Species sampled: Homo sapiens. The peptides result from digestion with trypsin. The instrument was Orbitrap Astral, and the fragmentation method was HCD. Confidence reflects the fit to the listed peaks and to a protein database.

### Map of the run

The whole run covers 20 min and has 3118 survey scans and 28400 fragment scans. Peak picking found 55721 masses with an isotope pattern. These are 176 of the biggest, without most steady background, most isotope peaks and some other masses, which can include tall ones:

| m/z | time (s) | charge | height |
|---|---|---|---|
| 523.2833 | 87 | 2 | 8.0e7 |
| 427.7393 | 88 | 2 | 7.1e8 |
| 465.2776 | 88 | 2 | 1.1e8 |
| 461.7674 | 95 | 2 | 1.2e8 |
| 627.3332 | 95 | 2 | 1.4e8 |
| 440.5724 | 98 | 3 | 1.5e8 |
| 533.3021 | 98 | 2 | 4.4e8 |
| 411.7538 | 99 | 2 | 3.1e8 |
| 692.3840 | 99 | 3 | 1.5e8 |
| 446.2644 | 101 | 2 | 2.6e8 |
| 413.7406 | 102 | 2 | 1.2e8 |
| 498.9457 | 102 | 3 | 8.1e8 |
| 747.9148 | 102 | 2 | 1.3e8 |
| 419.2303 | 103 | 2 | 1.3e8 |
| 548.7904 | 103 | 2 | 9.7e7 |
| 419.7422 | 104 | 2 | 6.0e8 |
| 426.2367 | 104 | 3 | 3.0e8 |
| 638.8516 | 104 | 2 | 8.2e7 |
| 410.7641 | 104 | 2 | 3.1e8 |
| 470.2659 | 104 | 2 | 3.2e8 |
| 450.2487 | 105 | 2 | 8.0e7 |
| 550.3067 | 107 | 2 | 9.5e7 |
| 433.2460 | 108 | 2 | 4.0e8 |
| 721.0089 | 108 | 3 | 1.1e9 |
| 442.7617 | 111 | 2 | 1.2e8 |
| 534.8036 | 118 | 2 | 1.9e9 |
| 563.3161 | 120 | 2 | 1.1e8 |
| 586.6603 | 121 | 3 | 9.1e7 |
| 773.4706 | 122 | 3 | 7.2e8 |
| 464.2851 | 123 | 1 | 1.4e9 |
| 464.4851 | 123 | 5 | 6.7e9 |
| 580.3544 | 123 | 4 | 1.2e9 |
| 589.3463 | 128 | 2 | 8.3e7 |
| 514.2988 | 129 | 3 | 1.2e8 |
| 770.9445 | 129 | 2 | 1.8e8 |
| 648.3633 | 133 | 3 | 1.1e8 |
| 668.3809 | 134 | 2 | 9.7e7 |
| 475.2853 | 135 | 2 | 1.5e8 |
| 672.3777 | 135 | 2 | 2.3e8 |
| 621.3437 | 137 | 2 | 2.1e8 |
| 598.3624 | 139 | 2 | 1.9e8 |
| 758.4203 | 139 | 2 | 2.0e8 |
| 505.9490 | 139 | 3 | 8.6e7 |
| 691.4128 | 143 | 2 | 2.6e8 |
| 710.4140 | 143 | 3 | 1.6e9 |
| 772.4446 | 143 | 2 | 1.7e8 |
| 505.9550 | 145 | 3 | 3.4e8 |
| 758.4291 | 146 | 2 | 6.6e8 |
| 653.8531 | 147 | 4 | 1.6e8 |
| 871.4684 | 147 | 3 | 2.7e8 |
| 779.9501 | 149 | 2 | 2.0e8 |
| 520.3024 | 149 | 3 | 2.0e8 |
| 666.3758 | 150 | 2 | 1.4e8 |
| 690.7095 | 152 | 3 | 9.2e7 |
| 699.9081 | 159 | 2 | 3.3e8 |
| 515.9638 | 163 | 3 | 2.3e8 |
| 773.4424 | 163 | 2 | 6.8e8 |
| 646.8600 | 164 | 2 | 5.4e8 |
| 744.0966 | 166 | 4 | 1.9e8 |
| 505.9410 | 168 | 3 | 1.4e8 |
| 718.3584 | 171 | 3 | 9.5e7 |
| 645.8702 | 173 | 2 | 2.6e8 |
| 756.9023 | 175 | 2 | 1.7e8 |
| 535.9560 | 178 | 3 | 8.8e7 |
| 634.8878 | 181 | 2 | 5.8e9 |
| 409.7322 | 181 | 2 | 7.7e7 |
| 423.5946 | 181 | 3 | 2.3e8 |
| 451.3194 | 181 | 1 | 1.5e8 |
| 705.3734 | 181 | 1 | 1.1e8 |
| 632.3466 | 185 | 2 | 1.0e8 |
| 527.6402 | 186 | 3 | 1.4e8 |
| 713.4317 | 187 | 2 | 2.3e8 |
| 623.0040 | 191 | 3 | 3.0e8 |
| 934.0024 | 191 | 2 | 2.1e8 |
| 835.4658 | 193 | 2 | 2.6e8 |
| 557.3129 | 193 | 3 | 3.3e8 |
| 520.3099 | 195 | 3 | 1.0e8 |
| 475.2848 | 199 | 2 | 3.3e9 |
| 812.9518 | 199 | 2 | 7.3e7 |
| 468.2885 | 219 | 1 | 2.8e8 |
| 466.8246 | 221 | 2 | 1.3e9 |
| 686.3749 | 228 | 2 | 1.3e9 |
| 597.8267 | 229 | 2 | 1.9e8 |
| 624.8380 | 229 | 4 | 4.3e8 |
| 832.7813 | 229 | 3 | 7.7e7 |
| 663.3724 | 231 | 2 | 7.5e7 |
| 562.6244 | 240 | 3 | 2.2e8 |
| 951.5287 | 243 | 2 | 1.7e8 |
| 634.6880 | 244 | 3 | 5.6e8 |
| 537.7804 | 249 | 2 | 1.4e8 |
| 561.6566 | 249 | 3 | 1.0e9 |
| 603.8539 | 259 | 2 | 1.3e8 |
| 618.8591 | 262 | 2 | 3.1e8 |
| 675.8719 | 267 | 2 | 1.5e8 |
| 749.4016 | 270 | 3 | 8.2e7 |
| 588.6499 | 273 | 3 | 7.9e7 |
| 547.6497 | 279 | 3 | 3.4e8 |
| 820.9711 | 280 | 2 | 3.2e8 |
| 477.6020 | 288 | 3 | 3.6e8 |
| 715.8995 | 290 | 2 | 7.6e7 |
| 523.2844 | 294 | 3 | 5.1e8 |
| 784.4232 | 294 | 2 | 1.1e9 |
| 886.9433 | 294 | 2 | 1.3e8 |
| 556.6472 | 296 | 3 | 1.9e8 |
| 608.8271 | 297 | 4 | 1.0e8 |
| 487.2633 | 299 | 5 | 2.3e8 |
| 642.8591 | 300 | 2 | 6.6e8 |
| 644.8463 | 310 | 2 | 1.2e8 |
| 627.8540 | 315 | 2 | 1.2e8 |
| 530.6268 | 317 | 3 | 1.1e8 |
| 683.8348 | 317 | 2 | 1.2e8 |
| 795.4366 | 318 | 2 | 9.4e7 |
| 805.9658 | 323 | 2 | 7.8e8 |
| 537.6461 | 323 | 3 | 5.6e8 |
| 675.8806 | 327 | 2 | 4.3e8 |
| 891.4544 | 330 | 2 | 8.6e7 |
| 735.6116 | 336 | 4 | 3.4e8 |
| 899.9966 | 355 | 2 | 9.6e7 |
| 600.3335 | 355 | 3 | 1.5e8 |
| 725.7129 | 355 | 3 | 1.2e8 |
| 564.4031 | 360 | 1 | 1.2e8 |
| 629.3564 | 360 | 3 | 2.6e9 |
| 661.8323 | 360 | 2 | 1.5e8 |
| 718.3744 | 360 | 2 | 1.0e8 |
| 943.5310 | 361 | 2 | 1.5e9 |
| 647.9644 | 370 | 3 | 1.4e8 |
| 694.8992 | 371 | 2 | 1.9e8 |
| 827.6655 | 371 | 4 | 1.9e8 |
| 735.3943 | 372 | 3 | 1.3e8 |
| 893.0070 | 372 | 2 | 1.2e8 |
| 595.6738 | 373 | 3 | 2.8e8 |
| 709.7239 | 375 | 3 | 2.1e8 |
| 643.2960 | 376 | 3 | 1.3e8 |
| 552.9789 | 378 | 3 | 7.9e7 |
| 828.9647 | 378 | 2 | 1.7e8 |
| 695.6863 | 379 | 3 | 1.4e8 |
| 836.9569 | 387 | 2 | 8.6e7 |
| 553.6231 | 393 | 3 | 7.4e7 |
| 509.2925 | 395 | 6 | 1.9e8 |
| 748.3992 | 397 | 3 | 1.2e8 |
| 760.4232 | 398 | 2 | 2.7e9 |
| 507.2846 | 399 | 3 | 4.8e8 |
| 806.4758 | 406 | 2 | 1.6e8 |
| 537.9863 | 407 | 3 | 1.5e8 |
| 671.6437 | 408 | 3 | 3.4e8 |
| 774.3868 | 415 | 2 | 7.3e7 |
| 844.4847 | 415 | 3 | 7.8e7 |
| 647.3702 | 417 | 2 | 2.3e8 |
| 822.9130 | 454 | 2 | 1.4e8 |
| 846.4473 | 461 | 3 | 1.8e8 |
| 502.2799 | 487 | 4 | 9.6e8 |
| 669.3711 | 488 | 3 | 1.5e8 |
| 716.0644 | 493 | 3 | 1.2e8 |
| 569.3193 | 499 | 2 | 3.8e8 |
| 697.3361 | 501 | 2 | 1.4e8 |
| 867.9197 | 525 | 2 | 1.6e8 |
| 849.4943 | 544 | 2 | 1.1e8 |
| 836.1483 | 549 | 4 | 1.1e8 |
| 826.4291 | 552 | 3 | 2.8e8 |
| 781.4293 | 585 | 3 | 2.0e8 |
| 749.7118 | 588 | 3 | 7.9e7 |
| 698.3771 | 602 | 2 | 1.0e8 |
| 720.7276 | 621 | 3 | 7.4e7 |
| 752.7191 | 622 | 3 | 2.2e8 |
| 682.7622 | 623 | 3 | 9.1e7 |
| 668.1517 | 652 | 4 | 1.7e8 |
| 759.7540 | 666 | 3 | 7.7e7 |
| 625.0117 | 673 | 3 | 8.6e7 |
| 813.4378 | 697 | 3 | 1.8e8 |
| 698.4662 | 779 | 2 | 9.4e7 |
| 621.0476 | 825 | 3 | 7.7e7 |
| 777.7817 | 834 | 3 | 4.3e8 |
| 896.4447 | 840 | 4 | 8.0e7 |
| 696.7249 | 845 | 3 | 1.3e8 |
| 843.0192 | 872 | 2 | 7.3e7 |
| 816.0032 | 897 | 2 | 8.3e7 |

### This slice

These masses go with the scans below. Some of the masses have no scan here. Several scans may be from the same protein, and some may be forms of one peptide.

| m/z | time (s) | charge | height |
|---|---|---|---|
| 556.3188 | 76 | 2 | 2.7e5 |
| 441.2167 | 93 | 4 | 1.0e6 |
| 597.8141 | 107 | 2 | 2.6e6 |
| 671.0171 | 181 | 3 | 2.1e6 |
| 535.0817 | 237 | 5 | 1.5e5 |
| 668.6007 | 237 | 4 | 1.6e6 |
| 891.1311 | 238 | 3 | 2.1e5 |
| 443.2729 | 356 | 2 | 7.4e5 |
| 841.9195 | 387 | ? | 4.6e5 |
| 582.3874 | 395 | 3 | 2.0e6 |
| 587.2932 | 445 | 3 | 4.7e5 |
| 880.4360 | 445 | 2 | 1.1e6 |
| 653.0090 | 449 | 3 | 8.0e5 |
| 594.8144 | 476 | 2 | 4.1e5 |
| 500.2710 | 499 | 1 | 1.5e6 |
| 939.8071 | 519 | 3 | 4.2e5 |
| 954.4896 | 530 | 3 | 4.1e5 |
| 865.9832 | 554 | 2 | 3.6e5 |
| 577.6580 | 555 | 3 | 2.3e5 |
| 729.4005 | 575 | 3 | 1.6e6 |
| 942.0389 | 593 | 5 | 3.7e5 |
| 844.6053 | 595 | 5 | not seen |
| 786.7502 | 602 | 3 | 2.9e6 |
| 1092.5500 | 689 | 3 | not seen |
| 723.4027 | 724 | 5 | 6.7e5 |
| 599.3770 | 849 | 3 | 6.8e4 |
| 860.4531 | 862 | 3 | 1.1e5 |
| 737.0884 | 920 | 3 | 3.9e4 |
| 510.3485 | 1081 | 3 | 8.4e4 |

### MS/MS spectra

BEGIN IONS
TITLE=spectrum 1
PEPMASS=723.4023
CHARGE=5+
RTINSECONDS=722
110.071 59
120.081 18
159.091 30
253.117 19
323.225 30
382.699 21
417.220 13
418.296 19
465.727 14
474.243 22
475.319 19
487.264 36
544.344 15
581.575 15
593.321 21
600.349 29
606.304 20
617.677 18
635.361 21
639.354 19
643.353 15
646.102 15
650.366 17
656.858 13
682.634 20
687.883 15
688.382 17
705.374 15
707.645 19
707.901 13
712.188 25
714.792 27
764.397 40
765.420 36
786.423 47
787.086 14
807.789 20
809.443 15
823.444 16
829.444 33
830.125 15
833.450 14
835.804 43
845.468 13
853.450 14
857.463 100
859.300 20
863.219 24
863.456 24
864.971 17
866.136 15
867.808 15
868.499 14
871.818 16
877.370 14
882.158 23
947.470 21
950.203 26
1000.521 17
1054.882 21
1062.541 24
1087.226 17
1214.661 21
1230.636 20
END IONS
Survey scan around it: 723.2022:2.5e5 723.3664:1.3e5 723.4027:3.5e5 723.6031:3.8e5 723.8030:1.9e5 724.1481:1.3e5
Fragment matches: no assignments
Best candidate: no reliable match

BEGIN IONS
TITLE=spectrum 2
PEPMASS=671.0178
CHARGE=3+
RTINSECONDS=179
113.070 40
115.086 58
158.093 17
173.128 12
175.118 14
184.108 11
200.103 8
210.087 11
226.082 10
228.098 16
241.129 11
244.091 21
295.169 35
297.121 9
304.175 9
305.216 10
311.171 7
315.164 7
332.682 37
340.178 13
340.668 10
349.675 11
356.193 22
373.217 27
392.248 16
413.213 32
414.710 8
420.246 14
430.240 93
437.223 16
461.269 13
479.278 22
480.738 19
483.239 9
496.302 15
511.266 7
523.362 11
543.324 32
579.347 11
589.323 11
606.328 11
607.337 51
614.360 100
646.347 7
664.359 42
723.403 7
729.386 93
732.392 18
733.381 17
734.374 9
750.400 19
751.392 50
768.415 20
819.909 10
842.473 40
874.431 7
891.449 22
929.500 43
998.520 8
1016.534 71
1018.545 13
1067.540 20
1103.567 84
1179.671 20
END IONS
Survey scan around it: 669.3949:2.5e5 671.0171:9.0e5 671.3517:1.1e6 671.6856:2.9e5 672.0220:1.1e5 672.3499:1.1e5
Fragment matches: 175.118 = y1; 373.217 = y3; 430.240 = y4; 543.324 = y5; 614.360 = y6; 729.386 = y7; 842.473 = y8; 929.500 = y9; 1016.534 = y10; 1103.567 = y11; 511.266 = y15³⁺; 392.248 = b1; 479.278 = b2; 607.337 = b3; 664.359 = b4; 751.392 = b5; 734.374 = b12²⁺; 158.093 = y1-NH3; 356.193 = y3-NH3; 413.213 = y4-NH3; 998.520 = y10-H2O; 461.269 = b2-H2O; 589.323 = b3-H2O; 646.347 = b4-H2O; 733.381 = b5-H2O; 579.347 = a3; 305.216 = cleaved tag
Best candidate: (tmtpro)-SSQGSRSSSLDALGPTR via the M+1 peak
Reliability: 90%

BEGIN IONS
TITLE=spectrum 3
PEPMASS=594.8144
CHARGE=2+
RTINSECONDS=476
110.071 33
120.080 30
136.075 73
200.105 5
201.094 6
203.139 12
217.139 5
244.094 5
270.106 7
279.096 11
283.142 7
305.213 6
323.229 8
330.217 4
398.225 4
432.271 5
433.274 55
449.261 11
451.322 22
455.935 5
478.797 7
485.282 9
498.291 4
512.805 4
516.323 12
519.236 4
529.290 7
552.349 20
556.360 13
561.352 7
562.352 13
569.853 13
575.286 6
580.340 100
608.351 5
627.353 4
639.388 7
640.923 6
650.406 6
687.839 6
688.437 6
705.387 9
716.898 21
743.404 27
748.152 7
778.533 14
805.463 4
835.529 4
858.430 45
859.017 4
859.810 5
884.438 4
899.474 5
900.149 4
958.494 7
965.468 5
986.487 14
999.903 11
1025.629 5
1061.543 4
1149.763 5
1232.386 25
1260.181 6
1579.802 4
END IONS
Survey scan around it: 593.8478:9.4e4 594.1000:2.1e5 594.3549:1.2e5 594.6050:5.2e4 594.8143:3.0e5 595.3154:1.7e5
Fragment matches: 203.139 = y2; 433.274 = b1; 580.340 = b2; 743.404 = b3; 858.430 = b4; 986.487 = b5; 552.349 = a2; 958.494 = a5; 200.105 = int(QA); 244.094 = int(DQ); 279.096 = int(YD); 120.080 = imm(F); 136.075 = imm(Y); 305.213 = cleaved tag
Best candidate: (tmtpro)-QFYDQAL
Reliability: 90%

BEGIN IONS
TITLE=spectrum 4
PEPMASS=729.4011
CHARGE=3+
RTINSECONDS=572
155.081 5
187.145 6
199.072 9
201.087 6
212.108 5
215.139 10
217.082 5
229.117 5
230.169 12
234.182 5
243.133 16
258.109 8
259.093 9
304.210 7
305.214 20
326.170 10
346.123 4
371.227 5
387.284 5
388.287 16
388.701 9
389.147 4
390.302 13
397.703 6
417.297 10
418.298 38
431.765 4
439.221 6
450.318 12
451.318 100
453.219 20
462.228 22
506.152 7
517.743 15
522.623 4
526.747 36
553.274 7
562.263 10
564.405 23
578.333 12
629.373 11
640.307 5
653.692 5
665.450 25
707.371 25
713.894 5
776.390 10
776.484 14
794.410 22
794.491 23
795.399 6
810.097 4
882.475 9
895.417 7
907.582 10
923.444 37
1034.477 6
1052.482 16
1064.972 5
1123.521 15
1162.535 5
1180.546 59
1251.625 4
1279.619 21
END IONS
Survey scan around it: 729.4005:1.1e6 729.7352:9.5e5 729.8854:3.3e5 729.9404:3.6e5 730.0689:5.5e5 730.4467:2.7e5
Fragment matches: 451.318 = y1; 564.405 = y2; 665.450 = y3; 794.491 = y4; 907.582 = y5; 418.298 = b1; 578.333 = b2; 707.371 = b3; 794.410 = b4; 923.444 = b5; 1052.482 = b6; 1123.521 = b7; 1180.546 = b8; 1279.619 = b9; 776.484 = y4-H2O; 776.390 = b4-H2O; 1034.477 = b6-H2O; 1162.535 = b8-H2O; 390.302 = a1; 1251.625 = a9; 187.145 = int(TI-CO); 199.072 = int(ES-H2O); 201.087 = int(EA); 215.139 = int(TI); 217.082 = int(ES); 243.133 = int(IE); 258.109 = int(EAG); 259.093 = int(EE); 346.123 = int(ESE); 506.152 = int(C(cam)ESE); 305.214 = cleaved tag
Best candidate: (tmtpro)-LC(cam)ESEEAGVIETIK(tmtpro)
Reliability: 99%

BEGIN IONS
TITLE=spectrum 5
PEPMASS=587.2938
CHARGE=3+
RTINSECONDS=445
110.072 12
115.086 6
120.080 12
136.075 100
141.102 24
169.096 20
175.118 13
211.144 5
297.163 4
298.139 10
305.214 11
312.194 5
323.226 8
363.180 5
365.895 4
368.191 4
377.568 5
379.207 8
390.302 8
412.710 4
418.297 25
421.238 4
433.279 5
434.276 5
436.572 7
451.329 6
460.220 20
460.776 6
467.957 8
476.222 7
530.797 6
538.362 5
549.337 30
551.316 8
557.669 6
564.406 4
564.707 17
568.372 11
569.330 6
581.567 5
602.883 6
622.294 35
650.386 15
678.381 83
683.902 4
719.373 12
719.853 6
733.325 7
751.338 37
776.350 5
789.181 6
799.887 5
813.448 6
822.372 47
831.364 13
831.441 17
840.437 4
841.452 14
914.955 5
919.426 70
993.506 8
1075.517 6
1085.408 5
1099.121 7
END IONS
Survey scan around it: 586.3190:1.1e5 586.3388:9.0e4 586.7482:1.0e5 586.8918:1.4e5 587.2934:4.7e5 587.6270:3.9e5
Fragment matches: 175.118 = y1; 379.207 = y3; 622.294 = y5; 751.338 = y6; 822.372 = y7; 919.426 = y8; 460.220 = y8²⁺; 418.297 = b1; 549.337 = b2; 678.381 = b3; 841.452 = b4; 476.222 = y4-NH3; 733.325 = y6-H2O; 390.302 = a1; 650.386 = a3; 813.448 = a4; 141.102 = int(PA-CO); 169.096 = int(PA); 298.139 = int(PAE); 120.080 = imm(F); 136.075 = imm(Y); 305.214 = cleaved tag
Best candidate: (tmtpro)-LMEYPAEENGFR
Reliability: 99%

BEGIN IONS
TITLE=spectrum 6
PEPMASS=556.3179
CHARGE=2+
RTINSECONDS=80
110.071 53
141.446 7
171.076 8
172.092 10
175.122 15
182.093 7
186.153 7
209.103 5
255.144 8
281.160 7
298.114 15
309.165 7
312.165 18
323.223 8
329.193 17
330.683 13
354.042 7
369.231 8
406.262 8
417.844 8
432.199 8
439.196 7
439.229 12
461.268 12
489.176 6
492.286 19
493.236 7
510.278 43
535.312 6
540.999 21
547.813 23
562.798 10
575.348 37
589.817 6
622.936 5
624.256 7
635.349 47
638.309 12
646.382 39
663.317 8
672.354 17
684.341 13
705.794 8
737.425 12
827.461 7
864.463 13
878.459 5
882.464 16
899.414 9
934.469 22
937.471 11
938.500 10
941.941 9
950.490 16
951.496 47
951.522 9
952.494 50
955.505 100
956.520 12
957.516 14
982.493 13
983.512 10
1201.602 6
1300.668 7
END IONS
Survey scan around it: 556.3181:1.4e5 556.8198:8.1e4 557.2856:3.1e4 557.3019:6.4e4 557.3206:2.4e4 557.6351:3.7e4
Fragment matches: 175.122 = y1; 329.193 = y3; 575.348 = b4; 646.382 = b5; 255.144 = y2-NH3; 312.165 = y3-NH3; 547.813 = precursor-NH3²⁺; 110.071 = imm(H)
Best candidate: (tmtpro)-GGGVAHGPR
Reliability: 95%

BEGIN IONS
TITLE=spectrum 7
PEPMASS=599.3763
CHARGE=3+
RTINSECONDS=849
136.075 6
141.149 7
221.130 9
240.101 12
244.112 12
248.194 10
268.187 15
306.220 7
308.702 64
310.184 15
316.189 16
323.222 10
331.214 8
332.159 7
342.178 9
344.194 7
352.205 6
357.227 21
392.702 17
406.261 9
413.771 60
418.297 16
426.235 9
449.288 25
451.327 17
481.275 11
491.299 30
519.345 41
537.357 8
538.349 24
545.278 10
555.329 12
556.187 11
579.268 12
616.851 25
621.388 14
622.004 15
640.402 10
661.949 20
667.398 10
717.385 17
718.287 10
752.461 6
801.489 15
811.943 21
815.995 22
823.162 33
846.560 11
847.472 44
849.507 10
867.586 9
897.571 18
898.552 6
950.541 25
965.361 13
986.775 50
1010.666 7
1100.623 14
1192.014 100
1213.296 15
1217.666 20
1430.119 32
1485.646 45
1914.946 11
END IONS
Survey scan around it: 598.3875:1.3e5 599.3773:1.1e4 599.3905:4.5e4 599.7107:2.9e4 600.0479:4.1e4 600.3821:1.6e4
Fragment matches: 538.349 = y2; 406.261 = b1; 519.345 = b2; 897.571 = b6; 1010.666 = b7; 621.388 = y3-H2O
Best candidate: (tmtpro)-TLPPLALFTSK(tmtpro)
Reliability: 90%

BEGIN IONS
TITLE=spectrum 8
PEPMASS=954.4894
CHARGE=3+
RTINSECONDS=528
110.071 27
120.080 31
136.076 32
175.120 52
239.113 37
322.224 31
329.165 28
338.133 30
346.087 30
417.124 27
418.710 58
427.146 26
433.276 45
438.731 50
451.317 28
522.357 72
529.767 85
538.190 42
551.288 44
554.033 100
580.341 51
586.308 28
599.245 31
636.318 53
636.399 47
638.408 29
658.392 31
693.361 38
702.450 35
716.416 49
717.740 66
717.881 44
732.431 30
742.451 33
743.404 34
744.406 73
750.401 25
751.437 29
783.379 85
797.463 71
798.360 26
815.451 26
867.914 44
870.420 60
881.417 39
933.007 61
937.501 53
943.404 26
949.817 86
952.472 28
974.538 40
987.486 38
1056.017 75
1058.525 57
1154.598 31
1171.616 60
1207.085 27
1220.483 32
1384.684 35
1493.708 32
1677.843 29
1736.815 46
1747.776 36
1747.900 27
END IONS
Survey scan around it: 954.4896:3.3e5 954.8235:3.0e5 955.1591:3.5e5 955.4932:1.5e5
Compared with scan 3, this peptide measures about 1672.83 Da heavier. The peaks in common include that scan's b1, b2 and b3.
Fragment matches: 451.317 = y1; 522.357 = y2; 636.399 = y3; 433.276 = b1; 580.341 = b2; 743.404 = b3; 732.431 = y4-H2O; 120.080 = imm(F); 136.076 = imm(Y)
Best candidate: (tmtpro)-QFYDQALQQAVVDDDANNAK(tmtpro)
Reliability: 90%

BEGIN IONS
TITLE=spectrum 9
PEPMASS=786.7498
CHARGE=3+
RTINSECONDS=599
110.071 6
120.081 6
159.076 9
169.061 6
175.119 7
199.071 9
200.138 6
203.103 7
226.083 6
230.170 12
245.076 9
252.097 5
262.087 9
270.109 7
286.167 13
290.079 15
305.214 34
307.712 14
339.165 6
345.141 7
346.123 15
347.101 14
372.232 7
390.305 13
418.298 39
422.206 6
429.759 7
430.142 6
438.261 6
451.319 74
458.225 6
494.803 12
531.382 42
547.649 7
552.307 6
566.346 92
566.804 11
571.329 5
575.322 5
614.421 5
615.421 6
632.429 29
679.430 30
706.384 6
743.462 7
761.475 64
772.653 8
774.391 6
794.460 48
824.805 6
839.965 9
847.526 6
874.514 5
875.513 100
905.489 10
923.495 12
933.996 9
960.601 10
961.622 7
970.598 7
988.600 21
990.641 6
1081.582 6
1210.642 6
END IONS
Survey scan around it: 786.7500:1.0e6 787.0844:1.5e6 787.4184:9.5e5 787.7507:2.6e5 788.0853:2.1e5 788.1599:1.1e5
Fragment matches: 451.319 = y1; 566.346 = y2; 679.430 = y3; 794.460 = y4; 923.495 = y5; 418.298 = b1; 531.382 = b2; 632.429 = b3; 761.475 = b4; 875.513 = b5; 988.600 = b6; 905.489 = y5-H2O; 614.421 = b3-H2O; 743.462 = b4-H2O; 390.305 = a1; 960.601 = a6; 159.076 = int(GT); 245.076 = int(ED); 262.087 = int(C(cam)E-CO); 290.079 = int(C(cam)E); 345.141 = int(TEN); 346.123 = int(TED); 347.101 = int(C(cam)EG); 458.225 = int(LTEN); 305.214 = cleaved tag
Best candidate: (tmtpro)-ILTENLC(cam)EGTEDLDK(tmtpro)
Reliability: 99%

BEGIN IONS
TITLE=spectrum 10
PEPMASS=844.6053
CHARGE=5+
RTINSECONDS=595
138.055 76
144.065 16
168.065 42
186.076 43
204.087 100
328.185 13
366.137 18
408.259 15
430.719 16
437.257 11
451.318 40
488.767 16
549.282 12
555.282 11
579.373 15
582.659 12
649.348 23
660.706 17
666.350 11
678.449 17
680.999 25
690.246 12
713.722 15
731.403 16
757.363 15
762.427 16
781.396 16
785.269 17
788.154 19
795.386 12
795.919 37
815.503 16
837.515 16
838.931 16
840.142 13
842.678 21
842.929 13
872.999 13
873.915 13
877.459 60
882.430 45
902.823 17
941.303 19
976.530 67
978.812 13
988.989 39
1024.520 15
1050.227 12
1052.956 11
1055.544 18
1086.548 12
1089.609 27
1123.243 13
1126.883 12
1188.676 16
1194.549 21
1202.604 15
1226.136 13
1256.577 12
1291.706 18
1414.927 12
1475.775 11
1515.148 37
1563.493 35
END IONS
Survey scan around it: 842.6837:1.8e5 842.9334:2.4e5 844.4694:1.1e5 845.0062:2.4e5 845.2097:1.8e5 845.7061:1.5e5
Fragment matches: 451.318 = y1; 579.373 = y2; 678.449 = y3; 815.503 = y4; 408.259 = y4²⁺; 666.350 = y8²⁺; 781.396 = y10²⁺; 882.430 = y12²⁺; 988.989 = y14²⁺; 649.348 = b3; 762.427 = b4; 877.459 = b5; 976.530 = b6; 1089.609 = b7; 1188.676 = b8; 873.915 = y12-NH3²⁺; 1086.548 = y16-NH3²⁺; 138.055 = HexNAc fragment oxonium; 144.065 = HexNAc fragment oxonium; 168.065 = HexNAc-2H2O oxonium; 186.076 = HexNAc-H2O oxonium; 204.087 = HexNAc oxonium; 366.137 = HexHexNAc oxonium; 842.678 = Y1⁴⁺; 1055.544 = Y0³⁺; 1123.243 = Y1³⁺; 328.185 = int(LDV); 842.929 = Y1⁴⁺+i
Best candidate: (tmtpro)-TENLDVIVN(HexNAc2Hex4)VSDTESWDQHVQK(tmtpro)
Reliability: 90%

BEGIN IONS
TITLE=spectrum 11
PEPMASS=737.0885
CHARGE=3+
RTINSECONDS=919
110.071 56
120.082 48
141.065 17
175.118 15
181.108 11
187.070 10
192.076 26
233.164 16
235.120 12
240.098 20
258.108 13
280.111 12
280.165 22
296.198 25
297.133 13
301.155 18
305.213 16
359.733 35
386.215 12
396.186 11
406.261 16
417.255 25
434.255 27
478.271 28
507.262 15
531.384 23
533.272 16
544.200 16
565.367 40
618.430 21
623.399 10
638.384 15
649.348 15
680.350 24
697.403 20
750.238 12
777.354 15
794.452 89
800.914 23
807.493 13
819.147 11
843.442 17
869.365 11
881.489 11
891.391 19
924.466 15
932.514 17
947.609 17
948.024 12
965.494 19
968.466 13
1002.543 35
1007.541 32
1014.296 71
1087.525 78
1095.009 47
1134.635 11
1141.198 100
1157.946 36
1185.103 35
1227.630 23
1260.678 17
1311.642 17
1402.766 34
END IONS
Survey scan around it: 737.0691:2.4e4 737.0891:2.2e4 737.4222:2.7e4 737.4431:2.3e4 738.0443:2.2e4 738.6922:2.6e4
Fragment matches: 175.118 = y1; 697.403 = y5; 794.452 = y6; 1002.543 = y8; 1402.766 = y12; 565.367 = b2; 807.493 = b4; 507.262 = int(PFYV); 649.348 = int(PVAHPF); 110.071 = imm(H); 120.082 = imm(F); 305.213 = cleaved tag
Best candidate: (tmtpro)-IFEIFGPVAHPFYVLR
Reliability: 90%

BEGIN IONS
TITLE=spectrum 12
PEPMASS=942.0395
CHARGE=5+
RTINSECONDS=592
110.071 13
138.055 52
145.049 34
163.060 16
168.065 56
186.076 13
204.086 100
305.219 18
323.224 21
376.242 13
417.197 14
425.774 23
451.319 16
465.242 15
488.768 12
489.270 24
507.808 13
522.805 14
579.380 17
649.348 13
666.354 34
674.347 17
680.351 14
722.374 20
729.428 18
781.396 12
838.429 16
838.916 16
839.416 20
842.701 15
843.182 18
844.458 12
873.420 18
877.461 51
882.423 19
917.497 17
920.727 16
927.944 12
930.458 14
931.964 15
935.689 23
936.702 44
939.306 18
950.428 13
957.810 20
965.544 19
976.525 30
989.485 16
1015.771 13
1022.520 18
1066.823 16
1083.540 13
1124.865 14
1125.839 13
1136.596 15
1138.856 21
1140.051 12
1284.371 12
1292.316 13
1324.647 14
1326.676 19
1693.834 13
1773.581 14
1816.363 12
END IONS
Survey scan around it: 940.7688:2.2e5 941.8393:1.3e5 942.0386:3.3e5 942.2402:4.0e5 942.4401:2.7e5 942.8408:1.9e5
Fragment matches: no assignments
Best candidate: unidentified

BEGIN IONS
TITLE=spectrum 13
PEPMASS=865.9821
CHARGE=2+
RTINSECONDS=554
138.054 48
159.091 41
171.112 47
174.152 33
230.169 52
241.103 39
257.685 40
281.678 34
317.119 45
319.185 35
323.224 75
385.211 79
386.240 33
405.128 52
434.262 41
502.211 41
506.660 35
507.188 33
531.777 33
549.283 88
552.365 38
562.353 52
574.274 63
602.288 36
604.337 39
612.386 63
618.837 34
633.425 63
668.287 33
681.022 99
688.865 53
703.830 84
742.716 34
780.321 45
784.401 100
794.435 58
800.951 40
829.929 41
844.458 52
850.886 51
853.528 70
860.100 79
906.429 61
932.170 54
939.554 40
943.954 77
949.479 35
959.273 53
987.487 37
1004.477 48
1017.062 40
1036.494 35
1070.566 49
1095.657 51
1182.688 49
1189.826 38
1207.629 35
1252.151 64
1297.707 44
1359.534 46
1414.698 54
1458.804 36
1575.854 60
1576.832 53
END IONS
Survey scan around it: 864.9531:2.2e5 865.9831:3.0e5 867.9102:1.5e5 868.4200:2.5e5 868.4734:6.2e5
Fragment matches: 612.386 = y5; 853.528 = y8; 1095.657 = y10; 1182.688 = y11; 1297.707 = y12; 434.262 = b1; 549.283 = b2; 949.479 = b6
Best candidate: (tmtpro)-EDSLEAGLPLQVR
Reliability: 90%

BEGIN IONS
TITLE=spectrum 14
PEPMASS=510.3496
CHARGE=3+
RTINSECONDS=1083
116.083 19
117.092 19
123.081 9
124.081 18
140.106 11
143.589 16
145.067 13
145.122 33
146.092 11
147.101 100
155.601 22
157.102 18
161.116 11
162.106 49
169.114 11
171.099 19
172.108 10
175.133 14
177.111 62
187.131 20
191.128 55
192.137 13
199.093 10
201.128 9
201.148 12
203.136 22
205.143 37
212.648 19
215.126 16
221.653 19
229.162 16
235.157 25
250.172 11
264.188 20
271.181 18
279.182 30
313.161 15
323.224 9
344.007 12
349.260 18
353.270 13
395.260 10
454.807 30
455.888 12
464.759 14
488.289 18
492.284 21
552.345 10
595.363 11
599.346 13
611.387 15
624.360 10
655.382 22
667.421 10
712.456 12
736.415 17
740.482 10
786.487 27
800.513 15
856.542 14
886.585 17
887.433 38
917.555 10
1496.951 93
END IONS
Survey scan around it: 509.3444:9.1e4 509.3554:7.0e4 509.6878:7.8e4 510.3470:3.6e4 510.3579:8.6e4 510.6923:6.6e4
Fragment matches: no assignments
Best candidate: no reliable match

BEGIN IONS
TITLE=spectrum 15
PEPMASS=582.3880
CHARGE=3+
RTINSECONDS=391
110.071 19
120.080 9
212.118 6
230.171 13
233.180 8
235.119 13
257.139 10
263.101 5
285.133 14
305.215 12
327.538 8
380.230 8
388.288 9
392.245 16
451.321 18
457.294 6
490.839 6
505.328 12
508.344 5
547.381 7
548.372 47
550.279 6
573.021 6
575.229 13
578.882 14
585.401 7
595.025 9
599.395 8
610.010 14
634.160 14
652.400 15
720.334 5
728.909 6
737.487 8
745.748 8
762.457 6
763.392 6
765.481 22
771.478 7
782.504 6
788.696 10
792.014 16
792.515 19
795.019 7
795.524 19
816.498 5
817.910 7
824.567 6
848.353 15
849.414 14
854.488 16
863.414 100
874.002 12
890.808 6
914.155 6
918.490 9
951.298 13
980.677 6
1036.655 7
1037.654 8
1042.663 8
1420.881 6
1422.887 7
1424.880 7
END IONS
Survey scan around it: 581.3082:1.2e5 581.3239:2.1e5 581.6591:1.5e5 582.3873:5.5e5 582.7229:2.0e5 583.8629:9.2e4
Fragment matches: 451.321 = y1; 548.372 = y2; 980.677 = y3; 490.839 = y3²⁺; 547.381 = y4²⁺; 392.245 = b1; 505.328 = b2; 652.400 = b3; 765.481 = b4; 599.395 = b5²⁺; 737.487 = a4; 120.080 = imm(F); 305.215 = cleaved tag
Best candidate: (tmtpro)-SIFIK(tmtpro)PK(tmtpro)
Reliability: 99%

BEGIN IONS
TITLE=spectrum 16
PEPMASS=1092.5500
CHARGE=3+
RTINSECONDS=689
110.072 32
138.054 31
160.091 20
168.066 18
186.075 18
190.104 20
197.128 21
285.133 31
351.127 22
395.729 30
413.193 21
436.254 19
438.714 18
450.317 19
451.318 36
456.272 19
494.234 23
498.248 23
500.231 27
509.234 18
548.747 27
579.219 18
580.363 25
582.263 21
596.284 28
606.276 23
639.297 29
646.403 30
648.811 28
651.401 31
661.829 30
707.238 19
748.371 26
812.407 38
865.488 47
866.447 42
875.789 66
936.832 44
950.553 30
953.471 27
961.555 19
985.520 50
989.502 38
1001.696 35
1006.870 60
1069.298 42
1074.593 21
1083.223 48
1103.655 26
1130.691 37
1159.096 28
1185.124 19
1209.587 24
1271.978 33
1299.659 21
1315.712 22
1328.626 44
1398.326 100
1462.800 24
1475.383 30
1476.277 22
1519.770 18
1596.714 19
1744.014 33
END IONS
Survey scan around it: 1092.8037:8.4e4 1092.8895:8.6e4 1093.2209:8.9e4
Fragment matches: 451.318 = y1; 580.363 = y2; 651.401 = y3; 950.553 = y6; 436.254 = b1; 1209.587 = b8; 748.371 = b4-NH3
Best candidate: (tmtpro)-MTNNEDSLSPTSSTLSNLELDAAEK(tmtpro)
Reliability: 90%

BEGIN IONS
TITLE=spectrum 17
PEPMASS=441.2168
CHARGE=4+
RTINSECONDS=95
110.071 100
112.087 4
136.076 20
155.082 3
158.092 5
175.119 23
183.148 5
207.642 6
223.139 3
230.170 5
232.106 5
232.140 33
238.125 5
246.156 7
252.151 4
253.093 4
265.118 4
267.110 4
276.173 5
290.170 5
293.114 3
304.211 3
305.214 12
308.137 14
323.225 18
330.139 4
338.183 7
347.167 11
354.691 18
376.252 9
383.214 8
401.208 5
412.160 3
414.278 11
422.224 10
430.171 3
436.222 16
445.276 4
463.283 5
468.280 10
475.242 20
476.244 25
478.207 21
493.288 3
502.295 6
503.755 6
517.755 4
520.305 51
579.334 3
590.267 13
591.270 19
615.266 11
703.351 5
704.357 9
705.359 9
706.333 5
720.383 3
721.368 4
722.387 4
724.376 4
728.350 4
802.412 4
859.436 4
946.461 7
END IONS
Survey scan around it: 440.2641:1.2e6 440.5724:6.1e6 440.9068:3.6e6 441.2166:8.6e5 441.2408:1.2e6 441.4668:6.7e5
Fragment matches: 175.119 = y1; 232.140 = y2; 347.167 = y3; 478.207 = y4; 615.266 = y5; 308.137 = y5²⁺; 728.350 = y6; 579.334 = b2; 290.170 = b2²⁺; 354.691 = b3²⁺; 436.222 = b4²⁺; 517.755 = b5²⁺; 158.092 = y1-NH3; 330.139 = y3-NH3; 414.278 = a1; 265.118 = int(EY-CO); 267.110 = int(HE); 293.114 = int(EY); 412.160 = int(HEY-H2O); 430.171 = int(HEY); 110.071 = imm(H); 112.087 = imm(R-NH3); 136.076 = imm(Y); 305.214 = cleaved tag
Best candidate: (tmtpro)-HHEYYLHMDGR
Reliability: 99%
Looks chimeric with: (tmtpro)-ASGPIDHYR, 3+, precursor 440.57. Ions: 338.183 = y2; 463.283 = b2; 475.242 = y3; 520.305 = b3; 590.267 = y4; 703.351 = y5

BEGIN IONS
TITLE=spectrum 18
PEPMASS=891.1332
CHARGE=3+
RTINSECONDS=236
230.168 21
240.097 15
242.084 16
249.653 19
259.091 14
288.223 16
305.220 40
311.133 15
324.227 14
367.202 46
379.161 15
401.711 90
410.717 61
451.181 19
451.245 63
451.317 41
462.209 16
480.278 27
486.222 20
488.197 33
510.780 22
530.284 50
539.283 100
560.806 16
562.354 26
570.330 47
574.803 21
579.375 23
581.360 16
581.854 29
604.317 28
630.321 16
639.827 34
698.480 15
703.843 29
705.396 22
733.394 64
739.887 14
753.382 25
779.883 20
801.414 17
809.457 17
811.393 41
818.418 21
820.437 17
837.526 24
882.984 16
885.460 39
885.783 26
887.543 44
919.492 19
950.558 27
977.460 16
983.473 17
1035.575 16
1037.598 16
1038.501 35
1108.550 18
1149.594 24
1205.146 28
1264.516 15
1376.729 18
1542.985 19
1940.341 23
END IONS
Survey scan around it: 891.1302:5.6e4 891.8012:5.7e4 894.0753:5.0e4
Fragment matches: 451.317 = y1; 579.375 = y2; 950.558 = y6; 1037.598 = y7; 570.330 = b3; 733.394 = b4; 367.202 = b4²⁺; 820.437 = b5; 410.717 = b5²⁺; 919.492 = b6; 510.780 = b7²⁺; 539.283 = b8²⁺; 574.803 = b9²⁺; 703.843 = b11²⁺; 753.382 = b12²⁺; 562.354 = y2-NH3; 1149.594 = y8-NH3; 1376.729 = y10-H2O; 401.711 = b5-H2O²⁺; 451.245 = b6-H2O²⁺; 530.284 = b8-H2O²⁺; 630.321 = b10-H2O²⁺; 1038.501 = b18-NH3²⁺; 705.396 = a4; 885.460 = precursor-NH3³⁺; 259.091 = int(EE)
Best candidate: (tmtpro)-GHAYSVTGAEEVESNGSLQK(tmtpro)
Reliability: 99%

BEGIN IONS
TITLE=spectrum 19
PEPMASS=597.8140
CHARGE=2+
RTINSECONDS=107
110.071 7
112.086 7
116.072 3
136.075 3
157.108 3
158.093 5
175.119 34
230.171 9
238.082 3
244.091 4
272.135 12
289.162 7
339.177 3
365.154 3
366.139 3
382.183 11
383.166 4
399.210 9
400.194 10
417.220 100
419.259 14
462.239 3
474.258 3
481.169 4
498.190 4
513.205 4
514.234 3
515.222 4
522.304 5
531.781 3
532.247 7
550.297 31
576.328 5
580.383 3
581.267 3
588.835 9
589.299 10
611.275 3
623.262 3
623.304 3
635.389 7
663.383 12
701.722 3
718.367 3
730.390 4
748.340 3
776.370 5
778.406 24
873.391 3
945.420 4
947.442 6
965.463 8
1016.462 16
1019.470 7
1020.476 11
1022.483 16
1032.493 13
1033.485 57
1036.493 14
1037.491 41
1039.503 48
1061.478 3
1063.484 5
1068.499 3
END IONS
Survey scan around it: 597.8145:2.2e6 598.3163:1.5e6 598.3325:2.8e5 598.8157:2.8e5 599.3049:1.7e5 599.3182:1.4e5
Fragment matches: 175.119 = y1; 289.162 = y2; 417.220 = y3; 532.247 = y4; 776.370 = y6; 419.259 = b1; 550.297 = b2; 663.383 = b3; 778.406 = b4; 157.108 = y1-H2O; 158.093 = y1-NH3; 272.135 = y2-NH3; 399.210 = y3-H2O; 400.194 = y3-NH3; 514.234 = y4-H2O; 515.222 = y4-NH3; 522.304 = a2; 635.389 = a3; 589.299 = precursor-NH3²⁺; 244.091 = int(DQ); 112.086 = imm(R-NH3)
Best candidate: (tmtpro)-NMIDQNR
Reliability: 99%

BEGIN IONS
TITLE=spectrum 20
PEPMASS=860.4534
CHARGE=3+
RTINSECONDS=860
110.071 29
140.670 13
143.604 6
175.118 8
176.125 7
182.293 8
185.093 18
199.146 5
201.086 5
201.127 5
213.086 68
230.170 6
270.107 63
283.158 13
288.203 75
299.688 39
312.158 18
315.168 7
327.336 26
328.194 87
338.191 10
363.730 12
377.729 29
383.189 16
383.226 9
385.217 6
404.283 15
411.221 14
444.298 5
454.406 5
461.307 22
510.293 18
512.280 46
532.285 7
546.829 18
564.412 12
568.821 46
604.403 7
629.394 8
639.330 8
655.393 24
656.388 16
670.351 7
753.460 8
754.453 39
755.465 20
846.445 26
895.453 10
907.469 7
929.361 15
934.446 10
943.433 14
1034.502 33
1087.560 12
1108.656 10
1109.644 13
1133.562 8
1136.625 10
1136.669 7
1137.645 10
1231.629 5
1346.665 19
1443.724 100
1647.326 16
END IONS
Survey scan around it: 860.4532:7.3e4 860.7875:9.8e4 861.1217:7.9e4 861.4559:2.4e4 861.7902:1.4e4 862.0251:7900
Fragment matches: 175.118 = y1; 288.203 = y2; 934.446 = y8; 1231.629 = y11; 1346.665 = y12; 1443.724 = y13; 404.283 = b1; 461.307 = b2; 299.688 = b3²⁺; 655.393 = b4; 328.194 = b4²⁺; 754.453 = b5; 377.729 = b5²⁺; 512.280 = b8²⁺; 1136.625 = b9; 568.821 = b9²⁺; 385.217 = y3-H2O; 185.093 = int(PD-CO); 199.146 = int(VV); 201.086 = int(AE); 213.086 = int(PD); 270.107 = int(PDG); 312.158 = int(VPD); 383.189 = int(PDGI); 411.221 = int(PDVV); 510.293 = int(PDVVV); 639.330 = int(PDVVVE); 110.071 = imm(H)
Best candidate: (tmtpro)-VGHGVPDGIPDVVVEMAEADLR
Reliability: 99%

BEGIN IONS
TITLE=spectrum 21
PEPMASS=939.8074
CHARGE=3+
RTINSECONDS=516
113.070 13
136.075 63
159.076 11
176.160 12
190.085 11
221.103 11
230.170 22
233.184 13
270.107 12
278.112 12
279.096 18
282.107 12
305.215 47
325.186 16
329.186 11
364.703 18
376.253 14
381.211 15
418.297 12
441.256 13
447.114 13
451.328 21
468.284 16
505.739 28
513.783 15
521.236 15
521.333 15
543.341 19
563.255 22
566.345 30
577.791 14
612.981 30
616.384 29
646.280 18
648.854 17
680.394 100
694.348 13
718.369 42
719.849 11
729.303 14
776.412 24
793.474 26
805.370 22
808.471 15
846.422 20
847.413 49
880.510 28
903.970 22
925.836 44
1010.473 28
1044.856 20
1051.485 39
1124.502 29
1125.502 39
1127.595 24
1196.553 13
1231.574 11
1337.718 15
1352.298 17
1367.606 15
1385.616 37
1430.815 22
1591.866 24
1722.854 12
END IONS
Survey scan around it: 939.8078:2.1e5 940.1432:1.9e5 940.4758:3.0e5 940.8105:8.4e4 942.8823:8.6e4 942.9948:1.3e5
Fragment matches: 451.328 = y1; 566.345 = y2; 680.394 = y3; 793.474 = y4; 880.510 = y5; 468.284 = b1; 718.369 = b3; 847.413 = b4; 1010.473 = b5; 1125.502 = b6; 1196.553 = b7; 136.075 = imm(Y); 305.215 = cleaved tag
Best candidate: (tmtpro)-YSYEYDADGQLQTVSINDK(tmtpro)
Reliability: 99%

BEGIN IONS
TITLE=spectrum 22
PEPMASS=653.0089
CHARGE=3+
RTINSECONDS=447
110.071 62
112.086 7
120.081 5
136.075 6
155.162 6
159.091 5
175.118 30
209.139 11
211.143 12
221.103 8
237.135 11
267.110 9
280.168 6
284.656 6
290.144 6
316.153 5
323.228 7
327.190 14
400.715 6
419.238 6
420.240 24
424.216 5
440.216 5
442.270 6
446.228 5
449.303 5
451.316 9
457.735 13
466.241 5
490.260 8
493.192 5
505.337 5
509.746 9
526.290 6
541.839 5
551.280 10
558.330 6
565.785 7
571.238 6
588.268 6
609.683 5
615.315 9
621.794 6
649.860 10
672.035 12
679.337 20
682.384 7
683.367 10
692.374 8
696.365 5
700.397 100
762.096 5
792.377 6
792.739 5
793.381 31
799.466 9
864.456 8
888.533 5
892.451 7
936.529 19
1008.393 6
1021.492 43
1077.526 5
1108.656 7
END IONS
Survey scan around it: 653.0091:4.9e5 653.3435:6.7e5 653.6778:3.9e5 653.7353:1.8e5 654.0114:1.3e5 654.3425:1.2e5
Fragment matches: 175.118 = y1; 290.144 = y2; 490.260 = y4; 700.397 = y6; 799.466 = y7; 936.529 = y8; 420.240 = b1; 551.280 = b2; 679.337 = b3; 793.381 = b4; 892.451 = b5; 1021.492 = b6; 682.384 = y6-H2O; 683.367 = y6-NH3; 864.456 = a5; 209.139 = int(HV-CO); 211.143 = int(PL); 237.135 = int(HV); 267.110 = int(EH); 110.071 = imm(H); 112.086 = imm(R-NH3)
Best candidate: (tmtpro)-N(deam)MQNVEHVPLSLDR
Reliability: 99%

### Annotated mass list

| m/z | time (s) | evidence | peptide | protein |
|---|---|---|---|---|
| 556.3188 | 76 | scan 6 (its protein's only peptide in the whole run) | (tmtpro)-GGGVAHGPR | MRPL4 (rests on one peptide) |
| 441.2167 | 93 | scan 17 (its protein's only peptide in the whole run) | (tmtpro)-HHEYYLHMDGR | ABCD3 (rests on one peptide) |
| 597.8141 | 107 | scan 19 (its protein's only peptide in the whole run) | (tmtpro)-NMIDQNR | MYL9 (or a close relative) (rests on one peptide) |
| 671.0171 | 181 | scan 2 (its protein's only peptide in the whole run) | (tmtpro)-SSQGSRSSSLDALGPTR via the M+1 peak | C1orf198 (rests on one peptide) |
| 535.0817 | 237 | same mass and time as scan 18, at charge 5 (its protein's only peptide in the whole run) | (tmtpro)-GHAYSVTGAEEVESNGSLQK(tmtpro) | CAPN2 (rests on one peptide) |
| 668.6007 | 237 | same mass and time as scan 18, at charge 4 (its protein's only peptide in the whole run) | (tmtpro)-GHAYSVTGAEEVESNGSLQK(tmtpro) | CAPN2 (rests on one peptide) |
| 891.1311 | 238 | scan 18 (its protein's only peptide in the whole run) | (tmtpro)-GHAYSVTGAEEVESNGSLQK(tmtpro) | CAPN2 (rests on one peptide) |
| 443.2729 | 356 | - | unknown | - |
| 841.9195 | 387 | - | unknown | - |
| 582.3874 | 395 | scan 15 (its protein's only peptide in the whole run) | (tmtpro)-SIFIK(tmtpro)PK(tmtpro) | DLG1 (or a close relative) (rests on one peptide) |
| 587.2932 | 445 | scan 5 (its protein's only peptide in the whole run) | (tmtpro)-LMEYPAEENGFR | ATG5 (rests on one peptide) |
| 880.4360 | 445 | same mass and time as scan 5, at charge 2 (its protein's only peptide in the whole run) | (tmtpro)-LMEYPAEENGFR | ATG5 (rests on one peptide) |
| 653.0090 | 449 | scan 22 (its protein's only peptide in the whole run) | (tmtpro)-N(deam)MQNVEHVPLSLDR | PSMB1 (rests on one peptide) |
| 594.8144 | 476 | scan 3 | (tmtpro)-QFYDQAL | CD81 |
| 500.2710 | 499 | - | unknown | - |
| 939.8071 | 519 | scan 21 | (tmtpro)-YSYEYDADGQLQTVSINDK(tmtpro) | TENM4 |
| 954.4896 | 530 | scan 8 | (tmtpro)-QFYDQALQQAVVDDDANNAK(tmtpro) | CD81 |
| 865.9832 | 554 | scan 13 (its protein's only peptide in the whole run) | (tmtpro)-EDSLEAGLPLQVR | CHGA (rests on one peptide) |
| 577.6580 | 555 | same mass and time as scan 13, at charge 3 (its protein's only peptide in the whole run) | (tmtpro)-EDSLEAGLPLQVR | CHGA (rests on one peptide) |
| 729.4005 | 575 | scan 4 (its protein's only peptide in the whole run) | (tmtpro)-LC(cam)ESEEAGVIETIK(tmtpro) | TTC39C (rests on one peptide) |
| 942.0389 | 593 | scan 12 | unknown | - |
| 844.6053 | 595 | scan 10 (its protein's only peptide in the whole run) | (tmtpro)-TENLDVIVN(HexNAc2Hex4)VSDTESWDQHVQK(tmtpro) | ATP1B2 (rests on one peptide) |
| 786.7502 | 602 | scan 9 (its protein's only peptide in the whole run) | (tmtpro)-ILTENLC(cam)EGTEDLDK(tmtpro) | VPS13C (rests on one peptide) |
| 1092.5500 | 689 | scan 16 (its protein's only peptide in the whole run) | (tmtpro)-MTNNEDSLSPTSSTLSNLELDAAEK(tmtpro) | MRTFB (rests on one peptide) |
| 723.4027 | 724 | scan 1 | unknown | - |
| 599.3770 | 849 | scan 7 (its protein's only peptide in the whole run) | (tmtpro)-TLPPLALFTSK(tmtpro) | CSAD (rests on one peptide) |
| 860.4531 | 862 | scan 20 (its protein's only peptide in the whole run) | (tmtpro)-VGHGVPDGIPDVVVEMAEADLR | STOML1 (rests on one peptide) |
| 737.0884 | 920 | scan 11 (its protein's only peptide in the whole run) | (tmtpro)-IFEIFGPVAHPFYVLR | NAF1 (rests on one peptide) |
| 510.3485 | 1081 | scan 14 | unknown | - |

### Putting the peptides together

- Scans 3 and 8: 2 peptides of CD81 antigen (CD81, P60033). These scans cover residues 125-144 of its 236 residues.